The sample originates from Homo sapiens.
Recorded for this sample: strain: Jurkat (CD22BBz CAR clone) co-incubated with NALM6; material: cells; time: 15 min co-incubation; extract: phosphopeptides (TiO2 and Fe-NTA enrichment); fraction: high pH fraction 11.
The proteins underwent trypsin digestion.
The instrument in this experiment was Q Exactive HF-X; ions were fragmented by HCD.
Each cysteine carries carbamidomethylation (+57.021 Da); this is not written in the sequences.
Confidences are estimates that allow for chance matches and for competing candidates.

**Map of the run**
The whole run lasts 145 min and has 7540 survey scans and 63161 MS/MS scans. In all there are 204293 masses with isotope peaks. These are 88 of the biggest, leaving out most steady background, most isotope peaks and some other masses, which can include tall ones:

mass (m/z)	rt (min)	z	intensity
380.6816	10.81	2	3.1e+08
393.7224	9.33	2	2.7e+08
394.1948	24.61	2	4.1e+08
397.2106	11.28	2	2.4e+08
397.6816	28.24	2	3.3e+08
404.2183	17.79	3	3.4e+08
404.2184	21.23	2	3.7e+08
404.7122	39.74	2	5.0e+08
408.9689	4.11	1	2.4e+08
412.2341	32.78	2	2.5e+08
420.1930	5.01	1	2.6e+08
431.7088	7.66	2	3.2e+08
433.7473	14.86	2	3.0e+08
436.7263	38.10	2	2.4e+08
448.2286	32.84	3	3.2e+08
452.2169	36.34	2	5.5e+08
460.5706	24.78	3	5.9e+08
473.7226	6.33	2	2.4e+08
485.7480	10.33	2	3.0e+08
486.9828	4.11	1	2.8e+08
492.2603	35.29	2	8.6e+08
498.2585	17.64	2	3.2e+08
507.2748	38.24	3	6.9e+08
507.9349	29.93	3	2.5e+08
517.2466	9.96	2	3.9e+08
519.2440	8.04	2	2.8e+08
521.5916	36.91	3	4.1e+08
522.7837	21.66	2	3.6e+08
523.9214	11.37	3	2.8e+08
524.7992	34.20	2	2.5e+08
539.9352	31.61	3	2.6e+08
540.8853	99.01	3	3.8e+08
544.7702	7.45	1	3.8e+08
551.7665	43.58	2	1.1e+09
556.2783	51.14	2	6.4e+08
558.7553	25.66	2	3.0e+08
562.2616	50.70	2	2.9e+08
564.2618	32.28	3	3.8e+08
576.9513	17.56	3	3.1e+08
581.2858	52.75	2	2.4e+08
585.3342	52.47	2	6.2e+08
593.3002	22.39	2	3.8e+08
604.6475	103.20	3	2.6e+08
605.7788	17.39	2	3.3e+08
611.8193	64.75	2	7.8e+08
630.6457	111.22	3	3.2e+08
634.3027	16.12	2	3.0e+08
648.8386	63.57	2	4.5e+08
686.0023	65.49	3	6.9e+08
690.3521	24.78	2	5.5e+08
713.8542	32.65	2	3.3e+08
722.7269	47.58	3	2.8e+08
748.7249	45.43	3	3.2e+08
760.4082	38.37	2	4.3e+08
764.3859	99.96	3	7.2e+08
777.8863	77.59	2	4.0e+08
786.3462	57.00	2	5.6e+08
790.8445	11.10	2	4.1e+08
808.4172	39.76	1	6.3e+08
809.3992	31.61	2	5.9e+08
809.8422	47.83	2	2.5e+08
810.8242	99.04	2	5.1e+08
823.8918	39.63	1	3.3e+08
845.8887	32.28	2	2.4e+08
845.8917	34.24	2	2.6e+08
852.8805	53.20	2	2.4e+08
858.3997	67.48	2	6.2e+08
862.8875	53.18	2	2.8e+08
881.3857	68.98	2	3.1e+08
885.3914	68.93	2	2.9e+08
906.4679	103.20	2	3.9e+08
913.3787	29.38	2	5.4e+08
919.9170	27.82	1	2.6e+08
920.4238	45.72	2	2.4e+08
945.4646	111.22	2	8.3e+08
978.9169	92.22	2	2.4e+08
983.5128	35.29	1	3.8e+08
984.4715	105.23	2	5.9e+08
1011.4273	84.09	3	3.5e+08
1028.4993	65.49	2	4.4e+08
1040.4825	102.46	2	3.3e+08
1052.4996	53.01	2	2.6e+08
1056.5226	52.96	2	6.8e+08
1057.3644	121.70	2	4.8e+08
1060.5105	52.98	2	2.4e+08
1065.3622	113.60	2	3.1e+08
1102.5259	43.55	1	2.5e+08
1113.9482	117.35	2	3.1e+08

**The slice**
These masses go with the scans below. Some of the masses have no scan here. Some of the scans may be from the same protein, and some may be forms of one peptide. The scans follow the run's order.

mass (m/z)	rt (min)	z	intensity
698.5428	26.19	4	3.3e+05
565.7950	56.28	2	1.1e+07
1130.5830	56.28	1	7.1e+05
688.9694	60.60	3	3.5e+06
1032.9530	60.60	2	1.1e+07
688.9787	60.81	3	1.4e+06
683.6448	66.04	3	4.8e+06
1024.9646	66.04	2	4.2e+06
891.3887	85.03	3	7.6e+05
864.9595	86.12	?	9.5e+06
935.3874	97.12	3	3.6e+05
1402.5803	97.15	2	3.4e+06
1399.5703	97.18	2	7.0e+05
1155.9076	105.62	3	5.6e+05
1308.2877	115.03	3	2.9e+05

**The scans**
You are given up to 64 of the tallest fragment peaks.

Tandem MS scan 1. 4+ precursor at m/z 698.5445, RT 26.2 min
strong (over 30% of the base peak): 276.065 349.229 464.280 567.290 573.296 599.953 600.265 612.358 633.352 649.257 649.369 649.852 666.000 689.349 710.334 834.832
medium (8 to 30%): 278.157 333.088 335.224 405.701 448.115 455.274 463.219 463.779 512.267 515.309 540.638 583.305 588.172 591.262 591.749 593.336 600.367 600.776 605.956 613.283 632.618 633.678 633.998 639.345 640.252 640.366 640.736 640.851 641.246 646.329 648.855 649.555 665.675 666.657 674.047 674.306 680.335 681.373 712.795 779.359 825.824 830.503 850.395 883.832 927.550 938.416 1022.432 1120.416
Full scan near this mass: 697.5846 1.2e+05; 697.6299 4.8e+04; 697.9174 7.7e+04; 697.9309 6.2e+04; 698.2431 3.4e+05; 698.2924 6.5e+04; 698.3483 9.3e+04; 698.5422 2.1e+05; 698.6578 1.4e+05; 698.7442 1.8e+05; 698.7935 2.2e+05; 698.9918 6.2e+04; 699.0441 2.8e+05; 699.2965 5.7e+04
Interpreted peaks: 335.224: y3 +PSK(+4) | 830.503: y7 | 927.550: y8 +P | 464.280: y8(2+) | 278.157: b2 +DR(+6) | 512.267: b4 +PH | 583.305: b5 +A | 455.274: y8-H2O(2+) | 405.701: b8-H3PO4(2+) | 463.219: b9-H3PO4(2+) | 674.047: prec-H3PO4(4+)
Peptide call: DR(+6)PHAS(ph)GTDGDES(ph)EEDPPEHK(+4)PSK(+4), probability 0.60; DR(+6)PHASGT(ph)DGDES(ph)EEDPPEHK(+4)PSK(+4), probability 0.25
The fragments leave the site open.

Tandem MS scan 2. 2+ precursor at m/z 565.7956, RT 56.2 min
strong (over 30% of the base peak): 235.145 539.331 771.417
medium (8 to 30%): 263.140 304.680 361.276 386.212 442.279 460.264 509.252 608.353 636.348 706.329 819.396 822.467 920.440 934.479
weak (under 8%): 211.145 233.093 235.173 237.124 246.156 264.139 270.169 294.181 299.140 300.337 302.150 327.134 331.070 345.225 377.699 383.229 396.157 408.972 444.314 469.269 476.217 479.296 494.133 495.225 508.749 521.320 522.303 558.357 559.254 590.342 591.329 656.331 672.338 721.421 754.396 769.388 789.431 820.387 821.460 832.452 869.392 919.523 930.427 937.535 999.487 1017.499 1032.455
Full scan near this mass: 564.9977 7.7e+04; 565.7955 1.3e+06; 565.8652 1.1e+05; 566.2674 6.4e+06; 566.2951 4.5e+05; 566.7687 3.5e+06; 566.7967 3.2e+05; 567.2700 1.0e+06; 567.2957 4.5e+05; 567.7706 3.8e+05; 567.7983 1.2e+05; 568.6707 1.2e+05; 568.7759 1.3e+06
Interpreted peaks: 361.276: y3 +PLK(+4) | 656.331: y5 +NT(ph) | 819.396: y6 +Y | 920.440: y7 +T | 1017.499: y8 +P | 509.252: y8(2+) | 211.145: b2 +IP | 444.314: y4-H3PO4 | 558.357: y5-H3PO4 | 721.421: y6-H3PO4 | 822.467: y7-H3PO4 | 919.523: y8-H3PO4 | 999.487: y8-H2O | 460.264: y8-H3PO4(2+) | 294.181: b3-H2O | 672.338: b6-H3PO4 | 769.388: b7-H3PO4 | 476.217: internal PTYN
Peptide call: IPTYNT(ph)PLK(+4), probability 0.99

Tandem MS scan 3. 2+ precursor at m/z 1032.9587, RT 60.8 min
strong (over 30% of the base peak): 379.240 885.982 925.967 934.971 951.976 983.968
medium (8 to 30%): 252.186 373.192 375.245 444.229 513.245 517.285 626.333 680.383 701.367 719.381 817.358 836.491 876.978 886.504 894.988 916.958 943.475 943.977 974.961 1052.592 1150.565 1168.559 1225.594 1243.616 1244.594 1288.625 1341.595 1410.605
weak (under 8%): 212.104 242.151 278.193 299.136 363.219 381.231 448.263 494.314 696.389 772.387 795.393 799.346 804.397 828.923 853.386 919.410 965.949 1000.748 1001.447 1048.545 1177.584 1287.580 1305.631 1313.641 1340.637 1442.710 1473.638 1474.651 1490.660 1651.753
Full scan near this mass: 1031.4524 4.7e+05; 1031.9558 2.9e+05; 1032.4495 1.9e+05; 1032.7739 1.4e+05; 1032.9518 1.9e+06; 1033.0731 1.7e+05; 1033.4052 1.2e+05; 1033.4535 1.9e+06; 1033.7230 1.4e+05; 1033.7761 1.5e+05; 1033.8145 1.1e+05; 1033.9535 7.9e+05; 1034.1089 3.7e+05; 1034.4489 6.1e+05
Interpreted peaks: 252.186: y2 +TK(+4) | 381.231: y3 +E | 494.314: y4 +I | 680.383: y6 +GE | 795.393: y7 +D | 919.410: b7 | 363.219: y3-H2O | 1048.545: y10-H3PO4 | 1177.584: y11-H3PO4 | 1305.631: y12-H3PO4 | 1442.710: y13-H3PO4 | 772.387: y14-H3PO4(2+) | 828.923: y15-H3PO4(2+) | 1287.580: b11-H3PO4 | 1473.638: b13-H3PO4 | 983.968: prec-H3PO4(2+) | 1474.651: b13-H3PO4+i
Peptide call: YM(ox)LTHQELAS(ph)DGEIETK(+4), probability 0.99

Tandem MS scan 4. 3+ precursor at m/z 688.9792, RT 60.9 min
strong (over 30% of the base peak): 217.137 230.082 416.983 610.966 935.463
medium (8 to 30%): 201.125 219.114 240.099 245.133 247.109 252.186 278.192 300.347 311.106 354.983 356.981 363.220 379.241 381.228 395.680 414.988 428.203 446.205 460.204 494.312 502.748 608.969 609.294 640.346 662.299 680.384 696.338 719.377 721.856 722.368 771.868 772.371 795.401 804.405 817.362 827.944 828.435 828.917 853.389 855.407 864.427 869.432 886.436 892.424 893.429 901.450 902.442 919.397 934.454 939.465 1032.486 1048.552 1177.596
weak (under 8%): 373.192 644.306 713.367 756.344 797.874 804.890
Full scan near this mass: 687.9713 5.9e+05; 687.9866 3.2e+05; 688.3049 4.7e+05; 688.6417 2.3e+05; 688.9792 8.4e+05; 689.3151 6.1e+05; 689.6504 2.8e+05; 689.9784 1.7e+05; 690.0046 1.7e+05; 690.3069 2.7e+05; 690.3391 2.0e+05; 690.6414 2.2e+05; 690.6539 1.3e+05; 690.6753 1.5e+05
The same neutral mass as scan 3, at another charge and at about the same time. Recurring here: scan 3's b7, y2, y3, y4, y6 and y7.
Interpreted peaks: 252.186: y2 +TK(+4) | 381.228: y3 +E | 494.312: y4 +I | 680.384: y6 +GE | 795.401: y7 +D | 311.106: b2 +YM(ox) | 662.299: b5 +LTH | 395.680: b6(2+) +Q | 919.397: b7 +E | 460.204: b7(2+) | 1032.486: b8 +L | 363.220: y3-H2O | 864.427: y8-H3PO4 | 935.463: y9-H3PO4 | 1048.552: y10-H3PO4 | 1177.596: y11-H3PO4 | 721.856: y13-H3PO4(2+) | 772.371: y14-H3PO4(2+) | 828.917: y15-H3PO4(2+) | 902.442: y16-H3PO4(2+) | 247.109: b2-CH4SO
Peptide call: YM(ox)LTHQELAS(ph)DGEIETK(+4), probability 0.99

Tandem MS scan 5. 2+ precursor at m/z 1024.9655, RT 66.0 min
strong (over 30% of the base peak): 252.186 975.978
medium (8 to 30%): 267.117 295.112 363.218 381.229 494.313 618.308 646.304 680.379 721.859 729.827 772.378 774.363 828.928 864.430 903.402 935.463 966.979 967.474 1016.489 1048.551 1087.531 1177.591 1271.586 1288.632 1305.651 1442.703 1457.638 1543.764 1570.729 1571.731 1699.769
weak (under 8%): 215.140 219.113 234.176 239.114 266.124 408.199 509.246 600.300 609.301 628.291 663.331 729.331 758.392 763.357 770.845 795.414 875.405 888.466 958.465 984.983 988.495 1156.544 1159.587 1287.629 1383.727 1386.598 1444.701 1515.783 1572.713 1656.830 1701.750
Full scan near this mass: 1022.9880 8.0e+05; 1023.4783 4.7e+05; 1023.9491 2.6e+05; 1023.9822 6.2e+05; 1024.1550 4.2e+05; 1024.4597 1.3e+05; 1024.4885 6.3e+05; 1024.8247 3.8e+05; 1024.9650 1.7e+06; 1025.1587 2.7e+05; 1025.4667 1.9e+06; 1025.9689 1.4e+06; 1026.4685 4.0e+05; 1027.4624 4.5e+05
Against scan 3, the neutral mass is about 15.99 Da lighter. Shared peaks include scan 3's y2, y3, y4 and y6.
Interpreted peaks: 252.186: y2 +TK(+4) | 381.229: y3 +E | 494.313: y4 +I | 680.379: y6 +GE | 795.414: y7 +D | 770.845: y13(2+) | 295.112: b2 +YM | 408.199: b3 +L | 509.246: b4 +T | 646.304: b5 +H | 774.363: b6 +Q | 903.402: b7 +E | 1016.489: b8 +L | 1087.531: b9 +A | 234.176: y2-H2O | 363.218: y3-H2O | 864.430: y8-H3PO4 | 935.463: y9-H3PO4 | 1048.551: y10-H3PO4 | 1177.591: y11-H3PO4 | 1305.651: y12-H3PO4 | 1386.598: y12-NH3 | 1442.703: y13-H3PO4 | 721.859: y13-H3PO4(2+) | 1543.764: y14-H3PO4 | 772.378: y14-H3PO4(2+) | 1656.830: y15-H3PO4 | 828.928: y15-H3PO4(2+) | 628.291: b5-H2O | 1156.544: b10-H3PO4 | 1271.586: b11-H3PO4 | 1457.638: b13-H3PO4 | 729.331: b13-H3PO4(2+) | 1570.729: b14-H3PO4 | 1699.769: b15-H3PO4 | 267.117: a2 | 618.308: a5 | 875.405: a7 | 988.495: a8 | 975.978: prec-H3PO4(2+) | 215.140: internal LT | 239.114: internal TH | 266.124: internal HQ | 729.827: b13-H3PO4(2+)+i | 1571.731: b14-H3PO4+i
Peptide call: YMLTHQELAS(ph)DGEIETK(+4), probability 0.99

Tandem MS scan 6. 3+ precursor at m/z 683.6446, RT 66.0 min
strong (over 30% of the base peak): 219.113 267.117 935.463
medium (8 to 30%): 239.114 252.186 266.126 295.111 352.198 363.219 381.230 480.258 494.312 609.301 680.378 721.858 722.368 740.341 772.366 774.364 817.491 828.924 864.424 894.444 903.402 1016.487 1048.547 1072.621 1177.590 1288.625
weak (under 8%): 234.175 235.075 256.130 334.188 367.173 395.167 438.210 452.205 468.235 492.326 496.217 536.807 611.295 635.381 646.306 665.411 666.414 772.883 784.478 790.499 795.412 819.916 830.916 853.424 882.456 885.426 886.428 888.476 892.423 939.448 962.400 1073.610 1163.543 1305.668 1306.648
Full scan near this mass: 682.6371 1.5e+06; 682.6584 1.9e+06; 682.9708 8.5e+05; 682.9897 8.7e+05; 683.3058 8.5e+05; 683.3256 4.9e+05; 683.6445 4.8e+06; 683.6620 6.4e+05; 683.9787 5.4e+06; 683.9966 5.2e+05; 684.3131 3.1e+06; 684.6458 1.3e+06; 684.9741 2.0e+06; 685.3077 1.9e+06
The same neutral mass as scan 5, at another charge and at about the same time. The peaks in common include scan 5's b6, b7, b8, y2, y3, y4, y6 and y7.
Interpreted peaks: 252.186: y2 +TK(+4) | 381.230: y3 +E | 494.312: y4 +I | 680.378: y6 +GE | 795.412: y7 +D | 962.400: y8 +S(ph) | 295.111: b2 +YM | 646.306: b5 +LTH | 774.364: b6 +Q | 903.402: b7 +E | 452.205: b7(2+) | 1016.487: b8 +L | 234.175: y2-H2O | 363.219: y3-H2O | 864.424: y8-H3PO4 | 935.463: y9-H3PO4 | 468.235: y9-H3PO4(2+) | 1048.547: y10-H3PO4 | 1177.590: y11-H3PO4 | 721.858: y13-H3PO4(2+) | 828.924: y15-H3PO4(2+) | 894.444: y16-H3PO4(2+) | 267.117: a2 | 239.114: internal TH | 266.126: internal HQ | 334.188: internal LTH-H2O | 352.198: internal LTH | 367.173: internal THQ | 395.167: internal HQE | 480.258: internal LTHQ | 496.217: internal THQE
Peptide call: YMLTHQELAS(ph)DGEIETK(+4), probability 0.99

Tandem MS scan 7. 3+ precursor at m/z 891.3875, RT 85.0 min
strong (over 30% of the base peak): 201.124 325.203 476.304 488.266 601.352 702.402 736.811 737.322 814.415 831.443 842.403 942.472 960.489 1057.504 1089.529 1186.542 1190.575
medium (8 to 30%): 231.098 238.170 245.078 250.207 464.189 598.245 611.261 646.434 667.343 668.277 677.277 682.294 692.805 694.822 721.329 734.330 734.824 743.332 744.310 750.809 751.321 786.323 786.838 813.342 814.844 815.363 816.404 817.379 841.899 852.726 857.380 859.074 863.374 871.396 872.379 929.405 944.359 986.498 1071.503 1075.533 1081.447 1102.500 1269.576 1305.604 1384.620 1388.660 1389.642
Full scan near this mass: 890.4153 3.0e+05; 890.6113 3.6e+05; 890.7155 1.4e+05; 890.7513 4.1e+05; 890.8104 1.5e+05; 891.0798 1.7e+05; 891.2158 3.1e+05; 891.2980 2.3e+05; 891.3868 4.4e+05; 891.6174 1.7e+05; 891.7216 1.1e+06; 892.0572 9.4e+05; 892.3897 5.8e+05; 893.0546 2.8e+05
Interpreted peaks: 238.170: y2 +SK(+4) | 325.203: y3 +S | 488.266: y4 +Y | 601.352: y5 +L | 702.402: y6 +T | 831.443: y7 +E | 960.489: y8 +E | 1089.529: y9 +E | 1190.575: y10 +T | 1305.604: y11 +D | 201.124: b2 +SL | 667.343: b6 | 814.415: b7 +F | 942.472: b8 +Q | 1057.504: b9 +D | 1186.542: b10 +E | 694.822: y12-H3PO4(2+) | 1269.576: b11-H3PO4 | 692.805: b12-H3PO4(2+) | 743.332: b13-H3PO4(2+) | 872.379: b15-H3PO4(2+) | 231.098: internal TE | 245.078: internal DE
Peptide call: SLLSHEFQDET(ph)DTEEETLYSSK(+4), probability 0.99

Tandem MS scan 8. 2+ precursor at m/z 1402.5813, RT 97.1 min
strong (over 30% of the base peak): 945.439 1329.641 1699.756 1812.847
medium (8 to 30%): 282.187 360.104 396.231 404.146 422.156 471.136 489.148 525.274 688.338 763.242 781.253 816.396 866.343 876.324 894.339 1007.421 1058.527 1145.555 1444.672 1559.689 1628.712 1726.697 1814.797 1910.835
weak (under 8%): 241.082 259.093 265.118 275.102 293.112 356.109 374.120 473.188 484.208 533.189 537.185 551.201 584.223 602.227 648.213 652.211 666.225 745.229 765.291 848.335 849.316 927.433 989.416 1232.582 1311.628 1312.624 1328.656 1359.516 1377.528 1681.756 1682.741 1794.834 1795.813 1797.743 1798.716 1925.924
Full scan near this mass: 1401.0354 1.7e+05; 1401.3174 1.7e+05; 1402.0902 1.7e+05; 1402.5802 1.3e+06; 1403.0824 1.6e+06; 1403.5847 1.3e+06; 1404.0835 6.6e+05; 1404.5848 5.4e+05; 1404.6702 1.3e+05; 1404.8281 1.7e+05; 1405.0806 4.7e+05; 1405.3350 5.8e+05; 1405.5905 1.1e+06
Interpreted peaks: 282.187: y2 +TR(+6) | 396.231: y3 +N | 525.274: y4 +E | 688.338: y5 +Y | 816.396: y6 +Q | 945.439: y7 +E | 1058.527: y8 +I | 1145.555: y9 +S | 1232.582: y10 +S | 1329.641: y11 +P | 1444.672: y12 +D | 1559.689: y13 +D | 1726.697: y14 +S(ph) | 1797.743: y15 +A | 1910.835: y16 +L | 293.112: b2 +EY | 422.156: b3 +E | 551.201: b4 +E | 666.225: b5 +D | 781.253: b6 +D | 894.339: b7 +I | 1007.421: b8 +L | 927.433: y7-H2O | 1311.628: y11-H2O | 1312.624: y11-NH3 | 1628.712: y14-H3PO4 | 1699.756: y15-H3PO4 | 1812.847: y16-H3PO4 | 1925.924: y17-H3PO4 | 275.102: b2-H2O | 404.146: b3-H2O | 533.189: b4-H2O | 648.213: b5-H2O | 763.242: b6-H2O | 876.324: b7-H2O | 989.416: b8-H2O | 1377.528: b12-H3PO4 | 265.118: a2 | 866.343: a7 | 241.082: internal EE-H2O | 259.093: internal EE | 356.109: internal EED-H2O | 360.104: internal EDD | 374.120: internal EED | 473.188: internal EDDI | 489.148: internal EEDD | 537.185: internal YEED
Peptide call: EYEEDDILAS(ph)DDPSSIEQYENTR(+6), probability 0.99

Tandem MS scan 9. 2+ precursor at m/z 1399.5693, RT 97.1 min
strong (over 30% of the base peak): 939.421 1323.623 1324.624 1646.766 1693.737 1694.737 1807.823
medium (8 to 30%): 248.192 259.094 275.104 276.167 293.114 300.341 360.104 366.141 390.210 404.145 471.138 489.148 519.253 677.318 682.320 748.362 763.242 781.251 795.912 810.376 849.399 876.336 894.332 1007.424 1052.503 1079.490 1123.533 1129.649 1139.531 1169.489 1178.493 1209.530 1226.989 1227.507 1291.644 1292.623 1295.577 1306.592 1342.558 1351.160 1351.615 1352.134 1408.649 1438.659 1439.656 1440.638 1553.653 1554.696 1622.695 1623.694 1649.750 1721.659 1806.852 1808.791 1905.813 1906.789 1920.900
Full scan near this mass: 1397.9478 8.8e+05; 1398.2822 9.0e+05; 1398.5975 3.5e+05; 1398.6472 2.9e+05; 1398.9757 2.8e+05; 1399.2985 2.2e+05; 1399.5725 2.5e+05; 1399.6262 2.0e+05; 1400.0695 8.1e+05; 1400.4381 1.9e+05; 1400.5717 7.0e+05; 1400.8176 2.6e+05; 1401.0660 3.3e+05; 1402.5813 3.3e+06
Compared with scan 8, the neutral mass is about 6.02 Da lighter. The peaks in common include that scan's b2, b6, b7 and b8. Shifted by that mass: scan 8's y2 to 276.167, y3 to 390.210, y4 to 519.253, y5 to 682.320, y6 to 810.376.
Interpreted peaks: 276.167: y2 +TR | 390.210: y3 +N | 519.253: y4 +E | 682.320: y5 +Y | 810.376: y6 +Q | 939.421: y7 +E | 1052.503: y8 +I | 1139.531: y9 +S | 1323.623: y11 +PS | 1438.659: y12 +D | 293.114: b2 +EY | 781.251: b6 | 894.332: b7 +I | 1007.424: b8 +L | 1209.530: y10-NH3 | 1306.592: y11-NH3 | 1622.695: y14-H3PO4 | 1693.737: y15-H3PO4 | 275.104: b2-H2O | 404.145: b3-H2O | 763.242: b6-H2O | 876.336: b7-H2O | 360.104: internal EDD | 489.148: internal EEDD | 1324.624: y11+i | 1439.656: y12+i | 1623.694: y14-H3PO4+i | 1694.737: y15-H3PO4+i
Peptide call: EYEEDDILAS(ph)DDPSSIEQYENTR, probability 0.99

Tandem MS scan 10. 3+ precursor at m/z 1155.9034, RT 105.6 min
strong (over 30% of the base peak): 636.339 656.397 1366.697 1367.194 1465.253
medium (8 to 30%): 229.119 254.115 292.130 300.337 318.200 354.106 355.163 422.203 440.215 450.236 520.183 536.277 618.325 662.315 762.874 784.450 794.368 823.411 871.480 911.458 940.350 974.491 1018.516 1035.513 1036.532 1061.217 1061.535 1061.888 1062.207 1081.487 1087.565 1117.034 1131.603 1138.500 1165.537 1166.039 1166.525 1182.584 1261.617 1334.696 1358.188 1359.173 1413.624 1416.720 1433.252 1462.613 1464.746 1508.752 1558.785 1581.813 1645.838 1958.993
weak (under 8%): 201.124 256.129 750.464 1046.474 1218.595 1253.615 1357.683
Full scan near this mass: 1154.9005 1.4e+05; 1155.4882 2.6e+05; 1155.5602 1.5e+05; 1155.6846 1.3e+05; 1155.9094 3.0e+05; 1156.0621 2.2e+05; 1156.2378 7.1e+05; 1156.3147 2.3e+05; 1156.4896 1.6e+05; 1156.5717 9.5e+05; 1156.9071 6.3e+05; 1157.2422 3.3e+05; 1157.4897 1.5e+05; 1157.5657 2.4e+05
Interpreted peaks: 318.200: y2 +HR(+6) | 656.397: y5 +PQL | 784.450: y6 +Q | 871.480: y7 +S | 1018.516: y8 +M(ox) | 1131.603: y9 +L | 1558.785: y13 | 1645.838: y14 +S | 823.411: y14(2+) | 1261.617: y22(2+) | 1366.697: y24(2+) +PL | 1464.746: y26(2+) +PV | 354.106: b3 +SVS(ph) | 1581.813: y14-CH4SO | 1334.696: y24-CH4SO(2+) | 1357.683: y24-H2O(2+) | 1358.188: y24-NH3(2+) | 256.129: b3-H3PO4 | 440.215: b5-H3PO4 | 520.183: b5-H2O | 636.339: b7-H3PO4 | 662.315: internal PLSSNY | 1367.194: y24(2+)+i | 1465.253: y26(2+)+i
Peptide call: SVS(ph)PSPVPLSSNYIAQISNGQQLM(ox)SQPQLHR(+6), probability 0.65; S(ph)VSPSPVPLSSNYIAQISNGQQLM(ox)SQPQLHR(+6), probability 0.25
The fragments leave the site open.

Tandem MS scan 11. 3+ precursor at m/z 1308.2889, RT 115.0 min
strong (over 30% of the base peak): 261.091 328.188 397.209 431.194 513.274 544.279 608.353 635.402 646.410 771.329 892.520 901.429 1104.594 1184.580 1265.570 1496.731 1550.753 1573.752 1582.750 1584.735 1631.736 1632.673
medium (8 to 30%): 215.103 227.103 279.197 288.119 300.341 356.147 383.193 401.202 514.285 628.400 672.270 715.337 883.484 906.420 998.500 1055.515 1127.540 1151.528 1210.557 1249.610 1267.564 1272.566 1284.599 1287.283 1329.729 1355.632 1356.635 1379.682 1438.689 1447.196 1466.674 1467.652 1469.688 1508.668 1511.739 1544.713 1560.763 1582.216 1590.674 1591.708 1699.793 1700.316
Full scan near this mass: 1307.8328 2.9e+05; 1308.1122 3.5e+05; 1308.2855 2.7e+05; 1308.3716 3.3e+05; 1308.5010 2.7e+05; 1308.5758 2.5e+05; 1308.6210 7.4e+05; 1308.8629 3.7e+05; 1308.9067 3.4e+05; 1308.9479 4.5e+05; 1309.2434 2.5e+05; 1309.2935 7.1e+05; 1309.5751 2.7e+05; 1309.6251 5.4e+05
Interpreted peaks: 635.402: y6 | 1329.729: y12 | 1210.557: y22(2+) | 1631.736: y30(2+) | 215.103: b2 +VD | 328.188: b3 +L | 514.285: b5 +VS | 1447.196: y27-H3PO4(2+) | 1582.750: y30-H3PO4(2+) | 1699.793: y32-H3PO4(2+)
Peptide call: VDLVSFPSSPIM(ox)VDNDS(ph)SGTSDK(+4)DHSEILDGISNIK(+4), probability 0.25; VDLVSFPSSPIM(ox)VDNDSSGTS(ph)DK(+4)DHSEILDGISNIK(+4), probability 0.20; VDLVSFPSSPIM(ox)VDNDSS(ph)GTSDK(+4)DHSEILDGISNIK(+4), probability 0.20; VDLVSFPSSPIM(ox)VDNDSSGT(ph)SDK(+4)DHSEILDGISNIK(+4), probability 0.10
The fragments leave the site open.

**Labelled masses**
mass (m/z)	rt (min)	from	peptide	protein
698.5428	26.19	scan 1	DR(+6)PHAS(ph)GTDGDES(ph)EEDPPEHK(+4)PSK(+4) (site uncertain)	TGS1
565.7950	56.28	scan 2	IPTYNT(ph)PLK(+4)	KIF23
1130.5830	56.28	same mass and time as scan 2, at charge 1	IPTYNT(ph)PLK(+4)	KIF23
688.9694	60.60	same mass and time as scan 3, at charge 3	YM(ox)LTHQELAS(ph)DGEIETK(+4)	KIF23
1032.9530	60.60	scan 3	YM(ox)LTHQELAS(ph)DGEIETK(+4)	KIF23
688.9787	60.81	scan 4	YM(ox)LTHQELAS(ph)DGEIETK(+4)	KIF23
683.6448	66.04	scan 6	YMLTHQELAS(ph)DGEIETK(+4)	KIF23
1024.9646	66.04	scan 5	YMLTHQELAS(ph)DGEIETK(+4)	KIF23
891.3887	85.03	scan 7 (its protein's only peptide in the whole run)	SLLSHEFQDET(ph)DTEEETLYSSK(+4)	CPD (rests on one peptide)
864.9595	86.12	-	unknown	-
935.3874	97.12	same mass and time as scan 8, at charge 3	EYEEDDILAS(ph)DDPSSIEQYENTR(+6)	TGS1
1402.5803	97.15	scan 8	EYEEDDILAS(ph)DDPSSIEQYENTR(+6)	TGS1
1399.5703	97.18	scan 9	EYEEDDILAS(ph)DDPSSIEQYENTR	TGS1
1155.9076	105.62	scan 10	SVS(ph)PSPVPLSSNYIAQISNGQQLM(ox)SQPQLHR(+6) (site uncertain)	KIF23
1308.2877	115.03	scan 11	VDLVSFPSSPIM(ox)VDNDS(ph)SGTSDK(+4)DHSEILDGISNIK(+4) (only a guess)	TGS1, if the peptide is right

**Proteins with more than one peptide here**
- Scans 1, 8 and 9: 2 peptides of Trimethylguanosine synthase (TGS1, Q96RS0). These scans cover residues 145-167 and 400-423 of its 853 residues. Scan 11 may belong here too.
- Scans 2, 3, 4, 5, 6 and 10: 3 peptides of Kinesin-like protein KIF23 (KIF23, Q02241). These scans cover residues 682-712, 733-741 and 858-874 of its 960 residues.